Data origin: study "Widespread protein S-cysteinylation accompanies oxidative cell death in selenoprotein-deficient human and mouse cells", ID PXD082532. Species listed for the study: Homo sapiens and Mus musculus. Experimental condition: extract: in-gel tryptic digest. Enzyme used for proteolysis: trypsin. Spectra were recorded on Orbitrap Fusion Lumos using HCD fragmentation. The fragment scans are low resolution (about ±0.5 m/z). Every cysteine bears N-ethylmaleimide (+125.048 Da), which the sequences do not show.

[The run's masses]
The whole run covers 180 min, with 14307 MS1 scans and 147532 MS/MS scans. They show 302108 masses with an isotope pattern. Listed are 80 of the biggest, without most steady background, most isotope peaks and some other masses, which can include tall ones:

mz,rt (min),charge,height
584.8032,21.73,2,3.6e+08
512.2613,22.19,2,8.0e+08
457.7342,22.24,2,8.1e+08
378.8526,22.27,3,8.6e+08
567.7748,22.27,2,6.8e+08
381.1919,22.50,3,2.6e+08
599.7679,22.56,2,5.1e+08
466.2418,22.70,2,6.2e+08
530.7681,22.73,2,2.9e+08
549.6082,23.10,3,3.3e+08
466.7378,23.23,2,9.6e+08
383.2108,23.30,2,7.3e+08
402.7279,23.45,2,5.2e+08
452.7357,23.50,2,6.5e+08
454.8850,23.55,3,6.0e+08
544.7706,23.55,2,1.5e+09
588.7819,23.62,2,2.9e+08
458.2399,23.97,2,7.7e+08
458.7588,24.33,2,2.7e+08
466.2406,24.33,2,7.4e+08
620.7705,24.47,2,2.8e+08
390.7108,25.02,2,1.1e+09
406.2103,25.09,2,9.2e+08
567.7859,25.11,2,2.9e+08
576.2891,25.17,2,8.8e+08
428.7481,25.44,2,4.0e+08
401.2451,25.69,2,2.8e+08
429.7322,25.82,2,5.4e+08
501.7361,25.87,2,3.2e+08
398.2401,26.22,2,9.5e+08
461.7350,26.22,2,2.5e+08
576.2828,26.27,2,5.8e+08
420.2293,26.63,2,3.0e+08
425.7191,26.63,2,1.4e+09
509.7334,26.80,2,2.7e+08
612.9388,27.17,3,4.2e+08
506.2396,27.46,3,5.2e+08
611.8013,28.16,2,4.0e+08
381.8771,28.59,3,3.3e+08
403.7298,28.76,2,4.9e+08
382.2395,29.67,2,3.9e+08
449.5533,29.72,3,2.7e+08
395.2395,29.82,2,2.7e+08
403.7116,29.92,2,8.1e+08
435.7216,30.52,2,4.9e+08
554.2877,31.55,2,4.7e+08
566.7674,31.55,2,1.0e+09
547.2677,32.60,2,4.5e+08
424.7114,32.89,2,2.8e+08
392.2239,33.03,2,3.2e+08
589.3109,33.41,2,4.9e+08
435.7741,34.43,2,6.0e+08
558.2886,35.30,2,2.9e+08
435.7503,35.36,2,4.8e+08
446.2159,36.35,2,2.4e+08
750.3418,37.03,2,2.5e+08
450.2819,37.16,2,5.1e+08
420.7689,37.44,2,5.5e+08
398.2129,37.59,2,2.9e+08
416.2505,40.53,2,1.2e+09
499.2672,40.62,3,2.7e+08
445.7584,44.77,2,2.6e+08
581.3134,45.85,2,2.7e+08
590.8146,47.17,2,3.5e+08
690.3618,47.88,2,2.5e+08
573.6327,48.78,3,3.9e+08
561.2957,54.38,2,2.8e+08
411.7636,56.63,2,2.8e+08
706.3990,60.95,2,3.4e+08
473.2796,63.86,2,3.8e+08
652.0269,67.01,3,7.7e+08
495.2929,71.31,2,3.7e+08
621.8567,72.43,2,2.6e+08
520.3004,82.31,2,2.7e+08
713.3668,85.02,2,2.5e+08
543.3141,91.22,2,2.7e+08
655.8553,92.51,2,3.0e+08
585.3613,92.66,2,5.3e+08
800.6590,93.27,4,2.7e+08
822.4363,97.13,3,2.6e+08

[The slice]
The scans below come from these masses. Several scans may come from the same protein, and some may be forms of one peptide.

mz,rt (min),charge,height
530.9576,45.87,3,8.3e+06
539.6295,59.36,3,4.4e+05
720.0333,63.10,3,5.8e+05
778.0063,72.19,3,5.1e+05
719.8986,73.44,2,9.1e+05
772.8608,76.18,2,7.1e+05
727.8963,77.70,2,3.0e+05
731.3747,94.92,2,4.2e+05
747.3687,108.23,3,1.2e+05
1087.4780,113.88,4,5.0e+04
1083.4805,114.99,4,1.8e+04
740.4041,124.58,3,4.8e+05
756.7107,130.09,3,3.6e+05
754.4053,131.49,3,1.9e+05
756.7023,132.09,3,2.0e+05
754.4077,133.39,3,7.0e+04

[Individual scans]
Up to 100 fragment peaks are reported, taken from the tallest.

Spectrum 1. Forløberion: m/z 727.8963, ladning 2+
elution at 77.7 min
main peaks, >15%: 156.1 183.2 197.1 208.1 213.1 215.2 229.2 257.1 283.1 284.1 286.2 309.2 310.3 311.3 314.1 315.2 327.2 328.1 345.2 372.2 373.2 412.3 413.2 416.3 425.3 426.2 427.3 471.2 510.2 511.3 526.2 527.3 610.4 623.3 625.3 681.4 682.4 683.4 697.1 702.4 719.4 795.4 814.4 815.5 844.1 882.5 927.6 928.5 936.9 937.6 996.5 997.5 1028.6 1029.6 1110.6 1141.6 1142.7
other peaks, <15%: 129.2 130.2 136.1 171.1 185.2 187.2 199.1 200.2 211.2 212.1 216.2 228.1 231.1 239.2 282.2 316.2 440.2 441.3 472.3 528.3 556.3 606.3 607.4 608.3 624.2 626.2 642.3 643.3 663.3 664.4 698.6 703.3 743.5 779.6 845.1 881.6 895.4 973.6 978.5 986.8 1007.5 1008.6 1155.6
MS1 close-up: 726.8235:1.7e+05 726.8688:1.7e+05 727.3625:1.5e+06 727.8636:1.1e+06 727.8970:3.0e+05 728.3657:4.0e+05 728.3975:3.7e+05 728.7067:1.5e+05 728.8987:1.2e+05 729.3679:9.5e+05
Annotation:
- 197.1: b2-H2O
- 200.2: y2-H2O
- 215.2: b2
- 286.2: a3
- 314.1: b3
- 372.2: y7²⁺
- 416.3: y4
- 427.3: b4
- 510.2: b5-H2O
- 528.3: b5
- 623.3: b6-H2O
- 743.5: y7
- 814.4: y8
- 815.5: y8+i
- 927.6: y9
- 928.5: y9+i
- 1028.6: y10
- 1029.6: y10+i
- 1141.6: y11
- 1142.7: y11+i
Likeliest peptide: (+42.01)-DGVLTLANNVTPAK 85%

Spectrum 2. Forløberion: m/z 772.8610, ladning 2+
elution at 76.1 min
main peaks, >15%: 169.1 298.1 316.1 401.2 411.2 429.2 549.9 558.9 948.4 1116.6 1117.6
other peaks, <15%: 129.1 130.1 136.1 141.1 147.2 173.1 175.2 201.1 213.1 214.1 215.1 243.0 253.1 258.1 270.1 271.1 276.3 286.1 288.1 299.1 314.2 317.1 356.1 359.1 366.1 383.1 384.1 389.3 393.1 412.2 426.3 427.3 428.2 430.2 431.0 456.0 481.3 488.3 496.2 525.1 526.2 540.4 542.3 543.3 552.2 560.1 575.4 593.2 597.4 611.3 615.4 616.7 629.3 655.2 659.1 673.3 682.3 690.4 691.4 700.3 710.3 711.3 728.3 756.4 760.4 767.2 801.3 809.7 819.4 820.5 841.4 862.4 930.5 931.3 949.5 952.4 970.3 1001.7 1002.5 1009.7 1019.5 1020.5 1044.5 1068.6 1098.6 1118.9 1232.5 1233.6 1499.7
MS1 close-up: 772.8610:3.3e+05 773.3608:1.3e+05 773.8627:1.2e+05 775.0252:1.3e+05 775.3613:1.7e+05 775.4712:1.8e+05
Annotation:
- 129.1: y1-H2O
- 147.2: y1
- 201.1: a1
- 258.1: y2-H2O
- 276.3: y2
- 288.1: a2
- 298.1: b2-H2O
- 316.1: b2
- 389.3: y3
- 401.2: a3
- 411.2: b3-H2O
- 429.2: b3
- 430.2: b3+i
- 488.3: y4
- 526.2: b4
- 549.9: y10-H2O²⁺
- 558.9: y10²⁺
- 575.4: y5
- 597.4: b5
- 615.4: y11²⁺
- 690.4: y6
- 691.4: y6+i
- 819.4: y7
- 820.5: y7+i
- 930.5: y8-H2O
- 931.3: y8-H2O+i
- 948.4: y8
- 949.5: y8+i
- 952.4: b8-H2O
- 970.3: b8
- 1002.5: y9-NH3
- 1019.5: y9
- 1020.5: y9+i
- 1098.6: y10-H2O
- 1116.6: y10
- 1117.6: y10+i
Likeliest peptide: CSLPAEEDSVLEK 99%

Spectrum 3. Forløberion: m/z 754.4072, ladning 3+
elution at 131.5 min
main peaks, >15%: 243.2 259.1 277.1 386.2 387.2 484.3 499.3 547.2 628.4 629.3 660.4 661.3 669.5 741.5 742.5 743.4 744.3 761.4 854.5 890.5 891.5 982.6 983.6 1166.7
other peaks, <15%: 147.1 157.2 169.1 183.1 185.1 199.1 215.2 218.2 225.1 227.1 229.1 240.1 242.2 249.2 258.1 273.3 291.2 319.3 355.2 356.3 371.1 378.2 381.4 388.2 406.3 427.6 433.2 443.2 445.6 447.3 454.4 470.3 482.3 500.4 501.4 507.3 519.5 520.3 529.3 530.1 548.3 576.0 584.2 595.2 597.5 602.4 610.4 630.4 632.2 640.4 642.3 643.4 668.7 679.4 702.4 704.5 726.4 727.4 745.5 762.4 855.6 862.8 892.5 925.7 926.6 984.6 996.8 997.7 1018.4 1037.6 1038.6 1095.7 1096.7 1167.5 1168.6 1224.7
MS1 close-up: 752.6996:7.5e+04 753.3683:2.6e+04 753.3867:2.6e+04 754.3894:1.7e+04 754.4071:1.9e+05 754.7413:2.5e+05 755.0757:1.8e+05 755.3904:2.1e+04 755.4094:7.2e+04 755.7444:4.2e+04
Annotation: none
Likeliest peptide: no confident match

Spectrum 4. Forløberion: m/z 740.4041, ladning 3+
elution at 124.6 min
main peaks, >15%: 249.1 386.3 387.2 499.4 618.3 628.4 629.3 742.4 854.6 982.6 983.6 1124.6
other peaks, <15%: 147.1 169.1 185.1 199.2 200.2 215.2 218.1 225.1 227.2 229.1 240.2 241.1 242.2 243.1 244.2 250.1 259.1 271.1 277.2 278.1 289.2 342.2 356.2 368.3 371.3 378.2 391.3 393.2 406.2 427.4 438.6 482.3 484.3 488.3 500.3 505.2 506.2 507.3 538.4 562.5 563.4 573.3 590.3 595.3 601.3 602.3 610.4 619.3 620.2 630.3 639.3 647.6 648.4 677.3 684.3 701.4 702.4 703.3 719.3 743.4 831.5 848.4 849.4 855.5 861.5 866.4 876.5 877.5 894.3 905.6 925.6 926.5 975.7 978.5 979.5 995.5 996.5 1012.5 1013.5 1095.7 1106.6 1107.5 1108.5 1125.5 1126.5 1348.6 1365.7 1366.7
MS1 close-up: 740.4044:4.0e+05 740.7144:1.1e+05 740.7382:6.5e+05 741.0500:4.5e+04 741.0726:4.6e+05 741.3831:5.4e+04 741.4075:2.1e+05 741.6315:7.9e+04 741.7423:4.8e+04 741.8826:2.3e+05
Annotation:
- 147.1: y1
- 218.1: y2
- 249.1: a2
- 259.1: b2-H2O
- 277.2: b2
- 289.2: y3
- 368.3: y4-H2O
- 386.3: y4
- 387.2: y4+i
- 391.3: b3
- 482.3: y5-NH3
- 488.3: b4-NH3
- 499.4: y5
- 500.3: y5+i
- 505.2: b4
- 506.2: b4+i
- 590.3: a5
- 601.3: b5-NH3
- 618.3: b5
- 628.4: y6
- 629.3: y6+i
- 701.4: b6-H2O
- 702.4: b6-NH3
- 703.3: b6-NH3+i
- 719.3: b6
- 848.4: b7-H2O
- 854.6: y8
- 855.5: y8+i
- 866.4: b7
- 925.6: y9
- 926.5: y9+i
- 978.5: b8-NH3
- 979.5: b8-NH3+i
- 982.6: y10
- 983.6: y10+i
- 995.5: b8
- 996.5: b8+i
- 1095.7: y11
- 1106.6: b9-H2O
- 1107.5: b9-NH3
- 1108.5: b9-NH3+i
- 1124.6: b9
- 1125.5: b9+i
- 1365.7: b12
- 1366.7: b12+i
Likeliest peptide: LYNNITFEELGALLEIPAAK 99%

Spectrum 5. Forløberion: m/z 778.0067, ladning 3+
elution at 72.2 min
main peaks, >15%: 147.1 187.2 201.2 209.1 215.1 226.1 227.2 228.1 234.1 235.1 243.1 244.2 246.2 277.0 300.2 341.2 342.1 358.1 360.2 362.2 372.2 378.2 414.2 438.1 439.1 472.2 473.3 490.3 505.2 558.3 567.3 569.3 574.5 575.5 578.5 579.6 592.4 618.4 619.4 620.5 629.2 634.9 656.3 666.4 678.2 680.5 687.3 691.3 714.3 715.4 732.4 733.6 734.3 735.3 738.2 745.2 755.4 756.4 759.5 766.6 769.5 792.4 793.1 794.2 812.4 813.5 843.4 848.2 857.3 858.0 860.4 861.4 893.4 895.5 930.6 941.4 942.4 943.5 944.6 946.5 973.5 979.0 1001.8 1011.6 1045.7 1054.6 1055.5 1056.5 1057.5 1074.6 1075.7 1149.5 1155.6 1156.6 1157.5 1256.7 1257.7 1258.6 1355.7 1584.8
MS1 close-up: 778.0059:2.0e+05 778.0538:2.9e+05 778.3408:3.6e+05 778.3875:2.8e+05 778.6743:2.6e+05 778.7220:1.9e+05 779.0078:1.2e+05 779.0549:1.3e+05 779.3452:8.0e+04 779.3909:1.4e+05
Annotation:
- 147.1: y1
- 215.1: a2
- 226.1: b2-NH3
- 243.1: b2
- 246.2: y2
- 341.2: b3-NH3
- 358.1: b3
- 472.2: y4-NH3
- 473.3: b4
- 578.5: y10²⁺
- 618.4: y5
- 629.2: y11²⁺
- 678.2: y12²⁺
- 687.3: b11-H2O²⁺
- 755.4: y6
- 792.4: y13²⁺
- 812.4: y7
- 813.5: y7+i
- 857.3: y14²⁺
- 858.0: b14²⁺
- 930.6: y15²⁺
- 941.4: y8
- 942.4: y8+i
- 1045.7: y17²⁺
- 1054.6: y9
- 1055.5: y9+i
- 1155.6: y10
- 1156.6: y10+i
- 1256.7: y11
- 1257.7: y11+i
- 1355.7: y12
Likeliest peptide: NQDDFECVTTLEGHENEVK 99%

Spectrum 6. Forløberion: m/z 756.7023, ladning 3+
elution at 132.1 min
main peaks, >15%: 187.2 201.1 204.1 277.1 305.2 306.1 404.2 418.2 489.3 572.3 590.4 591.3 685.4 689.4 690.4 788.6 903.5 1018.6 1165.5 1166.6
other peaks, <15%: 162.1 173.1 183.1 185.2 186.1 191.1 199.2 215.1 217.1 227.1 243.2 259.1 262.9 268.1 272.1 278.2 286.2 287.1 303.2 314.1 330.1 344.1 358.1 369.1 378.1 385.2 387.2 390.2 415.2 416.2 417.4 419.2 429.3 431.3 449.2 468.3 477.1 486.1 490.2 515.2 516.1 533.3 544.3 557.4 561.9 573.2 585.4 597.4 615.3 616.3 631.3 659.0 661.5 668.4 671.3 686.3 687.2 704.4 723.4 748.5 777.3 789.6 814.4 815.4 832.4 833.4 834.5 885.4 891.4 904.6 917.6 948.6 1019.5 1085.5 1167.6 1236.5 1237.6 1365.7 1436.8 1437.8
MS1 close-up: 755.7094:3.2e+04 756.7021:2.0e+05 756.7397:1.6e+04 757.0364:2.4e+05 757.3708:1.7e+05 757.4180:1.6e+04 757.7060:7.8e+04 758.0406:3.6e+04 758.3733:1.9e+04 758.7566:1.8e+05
Annotation:
- 187.2: y2-NH3
- 204.1: y2
- 277.1: a2
- 286.2: y3-NH3
- 303.2: y3
- 305.2: b2
- 387.2: y4-NH3
- 390.2: a3
- 404.2: y4
- 418.2: b3
- 419.2: b3+i
- 489.3: b4
- 490.2: b4+i
- 515.2: y5-H2O
- 533.3: y5
- 572.3: b5-H2O or y6-H2O
- 590.4: y6
- 591.3: y6+i
- 671.3: y7-H2O
- 685.4: b6-H2O
- 689.4: y7
- 690.4: y7+i
- 788.6: y8
- 789.6: y8+i
- 814.4: b7-H2O
- 832.4: b7
- 903.5: y9 or b8
- 1018.6: y10
- 1019.5: y10+i
- 1085.5: b10-H2O
- 1165.5: y11
- 1166.6: y11+i
- 1236.5: y12
- 1237.6: y12+i
- 1436.8: y14
- 1437.8: y14+i
Likeliest peptide: (+42.01)-DFIATLEAEAFDDVVGETVGK 85%

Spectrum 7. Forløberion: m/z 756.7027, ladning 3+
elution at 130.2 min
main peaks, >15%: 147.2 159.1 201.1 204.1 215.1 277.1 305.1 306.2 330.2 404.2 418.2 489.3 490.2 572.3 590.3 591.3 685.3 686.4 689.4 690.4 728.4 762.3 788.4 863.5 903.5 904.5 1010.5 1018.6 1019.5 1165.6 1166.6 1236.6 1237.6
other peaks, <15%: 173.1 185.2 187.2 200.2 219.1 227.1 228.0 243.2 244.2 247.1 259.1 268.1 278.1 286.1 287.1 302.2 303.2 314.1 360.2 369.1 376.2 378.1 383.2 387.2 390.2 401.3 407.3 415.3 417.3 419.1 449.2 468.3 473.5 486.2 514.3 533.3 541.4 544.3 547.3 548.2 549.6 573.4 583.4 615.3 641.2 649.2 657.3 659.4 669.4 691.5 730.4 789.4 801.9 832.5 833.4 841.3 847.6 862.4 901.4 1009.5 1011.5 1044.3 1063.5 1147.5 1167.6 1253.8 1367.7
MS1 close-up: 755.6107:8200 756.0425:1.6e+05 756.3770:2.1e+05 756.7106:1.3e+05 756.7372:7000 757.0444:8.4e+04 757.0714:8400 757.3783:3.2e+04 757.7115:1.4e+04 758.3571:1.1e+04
The same precursor as scan 6, but 2 min earlier. Recurring here: that scan's y4, y5, y6, y7, y8, y10, y11 and y12.
Annotation:
- 147.2: y1
- 204.1: y2
- 277.1: a2
- 287.1: b2-H2O
- 303.2: y3
- 305.1: b2
- 387.2: y4-NH3
- 404.2: y4
- 418.2: b3
- 419.1: b3+i
- 489.3: b4
- 533.3: y5
- 572.3: b5-H2O or y6-H2O
- 583.4: y11²⁺
- 590.3: y6
- 591.3: y6+i
- 685.3: b6-H2O
- 689.4: y7
- 690.4: y7+i
- 788.4: y8
- 789.4: y8+i
- 832.5: b7
- 903.5: y9 or b8
- 1018.6: y10
- 1019.5: y10+i
- 1165.6: y11
- 1166.6: y11+i
- 1236.6: y12
- 1237.6: y12+i
Likeliest peptide: (+42.01)-DFIATLEAEAFDDVVGETVGK 85%

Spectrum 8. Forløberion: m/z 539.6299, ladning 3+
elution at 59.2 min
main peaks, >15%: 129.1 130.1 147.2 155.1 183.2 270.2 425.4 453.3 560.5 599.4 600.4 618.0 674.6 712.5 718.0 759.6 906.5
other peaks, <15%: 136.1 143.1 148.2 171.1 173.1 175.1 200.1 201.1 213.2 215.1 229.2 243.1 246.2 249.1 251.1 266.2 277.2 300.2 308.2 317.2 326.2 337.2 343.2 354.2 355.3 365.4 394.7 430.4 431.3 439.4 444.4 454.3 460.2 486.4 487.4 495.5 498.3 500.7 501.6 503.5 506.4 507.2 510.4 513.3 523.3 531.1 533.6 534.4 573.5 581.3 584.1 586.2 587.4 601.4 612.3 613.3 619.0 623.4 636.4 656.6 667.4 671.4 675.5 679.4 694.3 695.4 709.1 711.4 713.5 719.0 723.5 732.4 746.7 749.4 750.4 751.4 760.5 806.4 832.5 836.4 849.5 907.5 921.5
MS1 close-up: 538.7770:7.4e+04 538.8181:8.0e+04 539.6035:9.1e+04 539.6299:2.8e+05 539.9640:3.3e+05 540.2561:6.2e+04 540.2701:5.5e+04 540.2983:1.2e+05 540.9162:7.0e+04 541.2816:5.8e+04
Annotation:
- 129.1: y1-H2O
- 147.2: y1
- 155.1: a2
- 183.2: b2
- 229.2: y2-NH3
- 246.2: y2
- 270.2: b3
- 300.2: y3-NH3 or y7²⁺
- 317.2: y3
- 425.4: y9²⁺
- 431.3: y5
- 453.3: b9²⁺
- 498.3: b5
- 503.5: y11²⁺
- 560.5: y12²⁺
- 581.3: y7-H2O
- 599.4: y7
- 600.4: y7+i
- 612.3: b6
- 618.0: y13²⁺
- 674.6: y14²⁺
- 711.4: b7
- 712.5: y8
- 713.5: y8+i
- 718.0: y15²⁺
- 750.4: b8-H2O
- 849.5: y9
- 906.5: y10
- 907.5: y10+i
Likeliest peptide: (+26.02)-VGSLDNVGHLPAGGAVK 85%

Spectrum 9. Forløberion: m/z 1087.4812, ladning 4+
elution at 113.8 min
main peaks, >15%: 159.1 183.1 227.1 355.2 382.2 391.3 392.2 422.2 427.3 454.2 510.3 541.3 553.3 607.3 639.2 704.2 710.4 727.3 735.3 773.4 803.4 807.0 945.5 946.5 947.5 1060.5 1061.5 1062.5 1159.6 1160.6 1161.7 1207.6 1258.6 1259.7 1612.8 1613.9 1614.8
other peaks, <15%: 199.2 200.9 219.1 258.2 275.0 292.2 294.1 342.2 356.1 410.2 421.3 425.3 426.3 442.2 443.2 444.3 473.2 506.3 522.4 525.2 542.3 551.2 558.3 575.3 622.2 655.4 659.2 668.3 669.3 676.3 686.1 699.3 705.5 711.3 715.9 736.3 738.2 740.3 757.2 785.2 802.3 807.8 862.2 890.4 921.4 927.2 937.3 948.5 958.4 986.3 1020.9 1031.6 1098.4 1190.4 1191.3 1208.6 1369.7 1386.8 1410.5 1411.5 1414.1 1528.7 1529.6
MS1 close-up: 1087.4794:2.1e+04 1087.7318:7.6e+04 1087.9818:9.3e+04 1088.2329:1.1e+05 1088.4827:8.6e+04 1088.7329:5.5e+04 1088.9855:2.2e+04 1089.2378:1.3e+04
Annotation:
- 159.1: immonium W
- 200.9: b2-H2O
- 219.1: b2
- 294.1: y2
- 382.2: b3
- 391.3: y3
- 392.2: y3+i
- 473.2: y8²⁺
- 506.3: y4
- 510.3: b4
- 607.3: y5
- 622.2: b5-NH3
- 639.2: b5
- 735.3: y6
- 802.3: b6
- 807.0: y14²⁺
- 945.5: y8
- 946.5: y8+i
- 1060.5: y9
- 1061.5: y9+i
- 1159.6: y10
- 1258.6: y11
- 1369.7: y12-NH3
- 1386.8: y12
- 1410.5: y23²⁺
- 1528.7: b12
- 1529.6: b12+i
- 1612.8: y14
- 1613.9: y14+i
Likeliest peptide: M(+15.99)AYQEYPNSQNWPEDTNFCFQPEQVVDPIQTDPFK 99%

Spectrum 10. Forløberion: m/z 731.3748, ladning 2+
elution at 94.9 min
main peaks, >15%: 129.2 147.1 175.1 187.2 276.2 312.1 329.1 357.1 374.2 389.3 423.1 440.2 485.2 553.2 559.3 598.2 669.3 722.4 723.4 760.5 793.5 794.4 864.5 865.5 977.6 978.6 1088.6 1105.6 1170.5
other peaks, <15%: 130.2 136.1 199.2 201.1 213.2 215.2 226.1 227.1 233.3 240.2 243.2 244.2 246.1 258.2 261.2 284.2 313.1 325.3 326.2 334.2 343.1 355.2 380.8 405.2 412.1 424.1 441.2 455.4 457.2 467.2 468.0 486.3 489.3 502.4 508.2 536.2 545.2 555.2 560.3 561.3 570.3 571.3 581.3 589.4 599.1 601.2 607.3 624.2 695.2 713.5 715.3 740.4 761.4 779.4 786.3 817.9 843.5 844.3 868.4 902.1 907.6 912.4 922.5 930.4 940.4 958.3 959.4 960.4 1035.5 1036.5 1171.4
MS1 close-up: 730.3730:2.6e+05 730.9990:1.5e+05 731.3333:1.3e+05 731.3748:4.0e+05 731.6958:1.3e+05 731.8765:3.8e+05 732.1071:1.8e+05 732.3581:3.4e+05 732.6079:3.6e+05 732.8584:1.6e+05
Annotation:
- 129.2: y1-H2O
- 136.1: immonium Y
- 147.1: y1
- 201.1: a1
- 258.2: y2-H2O
- 276.2: y2
- 329.1: a2
- 357.1: b2
- 389.3: y3
- 457.2: a3
- 467.2: b3-H2O
- 485.2: b3
- 486.3: b3+i
- 489.3: y9²⁺
- 502.4: y4
- 553.2: y10²⁺
- 559.3: y5
- 560.3: y5+i
- 570.3: a4
- 581.3: b4-NH3
- 598.2: b4
- 599.1: b4+i
- 669.3: b5
- 740.4: b6
- 793.5: y7
- 794.4: y7+i
- 864.5: y8
- 865.5: y8+i
- 960.4: b8
- 977.6: y9
- 978.6: y9+i
- 1088.6: y10-NH3
- 1105.6: y10
Likeliest peptide: CQQLAAYGILEK 99%

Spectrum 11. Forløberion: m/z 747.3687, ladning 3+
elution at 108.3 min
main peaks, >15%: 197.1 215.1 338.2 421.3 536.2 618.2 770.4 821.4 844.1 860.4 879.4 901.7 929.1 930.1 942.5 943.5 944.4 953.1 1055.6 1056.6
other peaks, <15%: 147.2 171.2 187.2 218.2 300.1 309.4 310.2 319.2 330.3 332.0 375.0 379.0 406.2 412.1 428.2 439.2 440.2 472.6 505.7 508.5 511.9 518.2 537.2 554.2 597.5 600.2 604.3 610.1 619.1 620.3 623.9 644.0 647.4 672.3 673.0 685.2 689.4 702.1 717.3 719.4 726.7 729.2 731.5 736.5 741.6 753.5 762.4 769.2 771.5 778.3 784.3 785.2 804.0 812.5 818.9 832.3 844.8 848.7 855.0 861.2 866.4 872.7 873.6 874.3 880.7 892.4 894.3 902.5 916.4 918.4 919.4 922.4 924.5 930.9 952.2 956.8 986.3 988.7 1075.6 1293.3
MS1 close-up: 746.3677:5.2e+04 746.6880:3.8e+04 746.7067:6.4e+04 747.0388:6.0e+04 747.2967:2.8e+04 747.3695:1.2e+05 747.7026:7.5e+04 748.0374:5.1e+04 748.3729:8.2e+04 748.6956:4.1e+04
Annotation:
- 147.2: y1
- 215.1: a2
- 218.2: y2
- 319.2: y3
- 338.2: b3-H2O
- 406.2: y4
- 439.2: b4-H2O
- 554.2: b5-H2O
- 618.2: y6
- 619.1: y6+i
- 647.4: y12²⁺
- 719.4: b6
- 731.5: y7
- 741.6: prec-H2O³⁺
- 860.4: b14²⁺
- 892.4: y15²⁺
- 942.5: y9
- 943.5: y9+i
- 1055.6: y10
Likeliest peptide: Q(+0.98)LLTDFCTHLPNLPDSTAK 35%

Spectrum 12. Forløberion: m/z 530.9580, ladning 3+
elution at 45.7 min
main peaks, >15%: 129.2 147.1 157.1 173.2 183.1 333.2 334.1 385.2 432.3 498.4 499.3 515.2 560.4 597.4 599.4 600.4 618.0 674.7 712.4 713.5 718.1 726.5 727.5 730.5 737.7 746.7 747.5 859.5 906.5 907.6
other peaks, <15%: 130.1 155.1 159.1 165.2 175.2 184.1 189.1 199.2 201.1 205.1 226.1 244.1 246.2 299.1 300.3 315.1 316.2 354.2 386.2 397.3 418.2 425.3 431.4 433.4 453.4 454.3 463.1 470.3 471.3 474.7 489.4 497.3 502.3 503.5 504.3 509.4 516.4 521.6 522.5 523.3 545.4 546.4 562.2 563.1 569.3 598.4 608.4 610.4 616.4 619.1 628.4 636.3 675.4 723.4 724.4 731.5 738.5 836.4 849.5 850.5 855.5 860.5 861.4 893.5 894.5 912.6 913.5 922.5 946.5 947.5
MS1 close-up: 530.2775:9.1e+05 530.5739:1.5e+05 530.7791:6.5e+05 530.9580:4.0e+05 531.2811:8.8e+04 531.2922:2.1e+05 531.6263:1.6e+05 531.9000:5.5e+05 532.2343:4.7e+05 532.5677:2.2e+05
Against scan 8, the neutral mass is about 26.02 Da lighter. Shared peaks include that scan's y8, y9, y9²⁺, y10, y12²⁺, y13²⁺, y14²⁺ and y15²⁺. Shifted by that mass: that scan's b2 to 157.1, b3 to 244.1.
Annotation:
- 129.2: a2 or y1-H2O
- 147.1: y1
- 157.1: b2
- 159.1: y3²⁺
- 226.1: b3-H2O
- 244.1: b3
- 246.2: y2
- 300.3: y7²⁺ or y3-NH3
- 425.3: y9²⁺
- 498.4: y16³⁺
- 502.3: y6
- 545.4: b11²⁺
- 560.4: y12²⁺
- 569.3: b6-NH3
- 599.4: y7
- 600.4: y7+i
- 618.0: y13²⁺
- 674.7: y14²⁺
- 712.4: y8
- 718.1: y15²⁺
- 746.7: y16²⁺
- 849.5: y9
- 850.5: y9+i
- 906.5: y10
Likeliest peptide: VGSLDNVGHLPAGGAVK 99%

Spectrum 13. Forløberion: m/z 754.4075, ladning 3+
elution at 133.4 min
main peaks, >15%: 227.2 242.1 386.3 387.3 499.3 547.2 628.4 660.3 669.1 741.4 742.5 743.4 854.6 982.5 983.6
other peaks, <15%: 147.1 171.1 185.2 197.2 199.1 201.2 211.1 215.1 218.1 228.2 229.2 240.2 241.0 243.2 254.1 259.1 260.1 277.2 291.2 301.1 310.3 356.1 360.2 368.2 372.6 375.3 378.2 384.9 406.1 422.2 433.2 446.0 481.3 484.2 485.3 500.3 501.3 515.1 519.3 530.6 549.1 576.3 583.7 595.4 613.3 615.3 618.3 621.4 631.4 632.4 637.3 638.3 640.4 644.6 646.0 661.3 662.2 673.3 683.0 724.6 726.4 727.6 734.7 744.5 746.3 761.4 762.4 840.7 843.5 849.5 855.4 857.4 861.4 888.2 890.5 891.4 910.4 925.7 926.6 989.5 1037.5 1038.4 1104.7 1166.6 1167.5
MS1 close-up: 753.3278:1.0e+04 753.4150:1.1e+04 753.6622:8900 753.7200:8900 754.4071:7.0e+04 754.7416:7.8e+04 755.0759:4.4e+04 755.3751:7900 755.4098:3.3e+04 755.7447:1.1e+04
Annotation:
- 147.1: y1
- 218.1: y2
- 291.2: a2
- 301.1: b2-H2O
- 368.2: y4-H2O
- 386.3: y4
- 387.3: y4+i
- 433.2: b3
- 481.3: y5-H2O
- 499.3: y5
- 547.2: b4
- 628.4: y6
- 632.4: a5
- 640.4: b10²⁺
- 660.3: b5
- 661.3: b5+i
- 669.1: b11²⁺ or y13-NH3²⁺
- 741.4: y7
- 742.5: y7+i
- 743.4: b6-H2O
- 744.5: b6-H2O+i
- 761.4: b6
- 854.6: y8
- 855.4: y8+i
- 890.5: b7-H2O
- 925.7: y9
- 926.6: y9+i
- 982.5: y10
- 983.6: y10+i
- 1037.5: b8
- 1038.4: b8+i
- 1166.6: b9
Likeliest peptide: (+42.01)-LYNNITFEELGALLEIPAAK 45%

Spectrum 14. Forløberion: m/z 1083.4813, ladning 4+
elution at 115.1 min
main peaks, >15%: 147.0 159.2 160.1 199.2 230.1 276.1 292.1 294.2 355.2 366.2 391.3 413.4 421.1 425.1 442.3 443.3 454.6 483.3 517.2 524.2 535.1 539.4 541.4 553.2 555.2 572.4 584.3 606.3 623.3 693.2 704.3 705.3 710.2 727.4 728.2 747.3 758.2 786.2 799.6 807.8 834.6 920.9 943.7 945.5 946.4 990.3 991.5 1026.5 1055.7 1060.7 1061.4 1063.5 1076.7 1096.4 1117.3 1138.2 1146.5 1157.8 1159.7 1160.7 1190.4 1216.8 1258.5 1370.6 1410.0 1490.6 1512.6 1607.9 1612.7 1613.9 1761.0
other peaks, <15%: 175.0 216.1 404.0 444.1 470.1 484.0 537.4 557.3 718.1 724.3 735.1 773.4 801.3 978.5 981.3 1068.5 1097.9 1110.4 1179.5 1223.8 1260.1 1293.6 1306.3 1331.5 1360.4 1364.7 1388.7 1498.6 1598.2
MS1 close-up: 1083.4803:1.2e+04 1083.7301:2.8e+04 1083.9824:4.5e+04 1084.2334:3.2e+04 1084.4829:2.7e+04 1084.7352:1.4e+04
Compared with scan 9, the neutral mass is about 16.00 Da lighter. Recurring here: scan 9's y2, y3, y8, y9, y10 and y14. Shifted by that mass: that scan's b3 to 366.2, b5 to 623.3, b6 to 786.2, b12 to 1512.6.
Annotation:
- 147.0: y1
- 159.2: immonium W
- 294.2: y2
- 366.2: b3
- 391.3: y3
- 606.3: b5-NH3
- 623.3: b5
- 786.2: b6
- 945.5: y8
- 946.4: y8+i
- 1060.7: y9
- 1159.7: y10
- 1160.7: y10+i
- 1360.4: b21²⁺
- 1512.6: b12
- 1612.7: y14
Likeliest peptide: MAYQEYPNSQNWPEDTNFCFQPEQVVDPIQTDPFK 90%

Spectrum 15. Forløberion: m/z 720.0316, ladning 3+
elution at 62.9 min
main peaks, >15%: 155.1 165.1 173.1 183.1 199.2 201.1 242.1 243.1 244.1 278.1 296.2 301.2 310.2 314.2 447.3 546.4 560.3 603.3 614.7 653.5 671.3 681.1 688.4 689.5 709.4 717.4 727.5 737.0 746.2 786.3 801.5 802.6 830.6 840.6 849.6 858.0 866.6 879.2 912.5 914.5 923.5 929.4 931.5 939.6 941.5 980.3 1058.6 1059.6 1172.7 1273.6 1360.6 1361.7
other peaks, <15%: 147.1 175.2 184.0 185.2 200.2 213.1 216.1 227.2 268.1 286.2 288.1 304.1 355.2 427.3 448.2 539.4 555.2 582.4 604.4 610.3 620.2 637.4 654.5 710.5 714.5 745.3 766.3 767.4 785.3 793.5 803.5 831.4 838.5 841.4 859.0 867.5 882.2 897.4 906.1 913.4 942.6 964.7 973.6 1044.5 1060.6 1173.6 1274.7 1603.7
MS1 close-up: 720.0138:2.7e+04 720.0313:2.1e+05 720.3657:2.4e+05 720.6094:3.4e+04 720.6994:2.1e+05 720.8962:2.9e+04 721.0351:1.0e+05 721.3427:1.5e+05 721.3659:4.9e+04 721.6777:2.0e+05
Annotation:
- 147.1: y1
- 173.1: a2
- 183.1: b2-H2O
- 201.1: b2
- 286.2: a3
- 296.2: b3-H2O
- 310.2: y2
- 314.2: b3
- 427.3: b4
- 447.3: y3
- 448.2: y3+i
- 560.3: y4
- 637.4: y10²⁺
- 681.1: y11²⁺
- 688.4: y5
- 689.5: y5+i
- 801.5: y6
- 802.6: y13²⁺
- 866.6: y14²⁺
- 912.5: y7-NH3
- 913.4: y7-NH3+i
- 929.4: y7
- 1058.6: y8
- 1172.7: y9
- 1173.6: y9+i
- 1273.6: y10
- 1274.7: y10+i
- 1360.6: y11
- 1361.7: y11+i
Likeliest peptide: (+42.01)-ASLLQNESTNEQLQIHYK 85%

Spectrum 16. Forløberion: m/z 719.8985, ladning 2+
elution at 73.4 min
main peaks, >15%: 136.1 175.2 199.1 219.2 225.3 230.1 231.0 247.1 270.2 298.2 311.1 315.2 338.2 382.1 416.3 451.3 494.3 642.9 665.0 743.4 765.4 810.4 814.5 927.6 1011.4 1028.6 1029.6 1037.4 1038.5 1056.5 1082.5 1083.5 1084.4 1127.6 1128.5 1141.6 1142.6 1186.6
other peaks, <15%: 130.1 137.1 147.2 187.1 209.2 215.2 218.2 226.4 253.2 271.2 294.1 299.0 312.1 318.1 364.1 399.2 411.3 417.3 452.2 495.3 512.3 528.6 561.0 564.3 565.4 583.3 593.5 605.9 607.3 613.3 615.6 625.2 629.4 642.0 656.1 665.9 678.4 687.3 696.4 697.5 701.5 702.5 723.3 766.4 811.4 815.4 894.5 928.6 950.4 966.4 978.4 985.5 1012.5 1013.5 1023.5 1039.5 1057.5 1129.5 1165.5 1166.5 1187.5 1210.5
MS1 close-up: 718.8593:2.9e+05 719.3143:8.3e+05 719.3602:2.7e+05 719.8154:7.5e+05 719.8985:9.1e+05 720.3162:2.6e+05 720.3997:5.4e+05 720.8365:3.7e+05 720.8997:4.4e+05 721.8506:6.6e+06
Against scan 1, the neutral mass is about 16.00 Da lighter. The peaks in common include that scan's y4, y7, y8, y9, y10 and y11. Moved by the same mass: scan 1's b2 to 199.1, b3 to 298.2, b4 to 411.3, b5 to 512.3.
Annotation:
- 130.1: y1-NH3
- 147.2: y1
- 199.1: b2
- 218.2: y2
- 270.2: a3
- 298.2: b3
- 315.2: y3
- 399.2: y4-NH3
- 411.3: b4
- 416.3: y4
- 417.3: y4+i
- 494.3: b5-H2O
- 512.3: b5
- 607.3: b6-H2O
- 625.2: b6
- 629.4: y6
- 678.4: b7-H2O
- 696.4: b7
- 743.4: y7
- 810.4: b8
- 811.4: b8+i
- 814.5: y8
- 815.4: y8+i
- 927.6: y9
- 928.6: y9+i
- 1023.5: b10
- 1028.6: y10
- 1029.6: y10+i
- 1141.6: y11
- 1142.6: y11+i
Likeliest peptide: (+26.02)-DGVLTLANNVTPAK 75%

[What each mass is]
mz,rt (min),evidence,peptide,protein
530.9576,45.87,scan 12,VGSLDNVGHLPAGGAVK,MAP4
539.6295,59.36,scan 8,(+26.02)-VGSLDNVGHLPAGGAVK,MAP4
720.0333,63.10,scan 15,(+42.01)-ASLLQNESTNEQLQIHYK,COPS4
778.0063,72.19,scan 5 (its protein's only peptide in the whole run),NQDDFECVTTLEGHENEVK,CIAO1 (rests on one peptide)
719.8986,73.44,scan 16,(+26.02)-DGVLTLANNVTPAK (uncertain),"MAP4, if the peptide is right"
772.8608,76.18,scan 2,CSLPAEEDSVLEK,MAP4
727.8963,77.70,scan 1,(+42.01)-DGVLTLANNVTPAK,MAP4
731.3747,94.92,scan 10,CQQLAAYGILEK,COPS4
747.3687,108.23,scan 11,Q(+0.98)LLTDFCTHLPNLPDSTAK (only a guess),"COPS4, if the peptide is right"
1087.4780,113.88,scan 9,M(+15.99)AYQEYPNSQNWPEDTNFCFQPEQVVDPIQTDPFK,MAP4
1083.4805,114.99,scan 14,MAYQEYPNSQNWPEDTNFCFQPEQVVDPIQTDPFK,MAP4
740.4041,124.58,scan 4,LYNNITFEELGALLEIPAAK,COPS4
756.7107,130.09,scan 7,(+42.01)-DFIATLEAEAFDDVVGETVGK,MAP4
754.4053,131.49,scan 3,unknown,-
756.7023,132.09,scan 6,(+42.01)-DFIATLEAEAFDDVVGETVGK,MAP4
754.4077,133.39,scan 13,(+42.01)-LYNNITFEELGALLEIPAAK (only a guess),"COPS4, if the peptide is right"

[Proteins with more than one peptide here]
- Scans 1, 2, 6, 7, 8, 9, 12 and 14: 5 peptides of Microtubule-associated protein 4 (MAP4, P27816, Homo sapiens). These scans cover residues 24-44, 108-142, 561-574, 635-647 and 1071-1087 of its 1152 residues. Scan 16 may belong here too.
- Scans 4, 10 and 15: 3 peptides of COP9 signalosome complex subunit 4 (COPS4, Q9BT78, Homo sapiens). These scans cover residues 171-188, 255-266 and 315-334 of its 406 residues. Scans 11 and 13 may belong here too.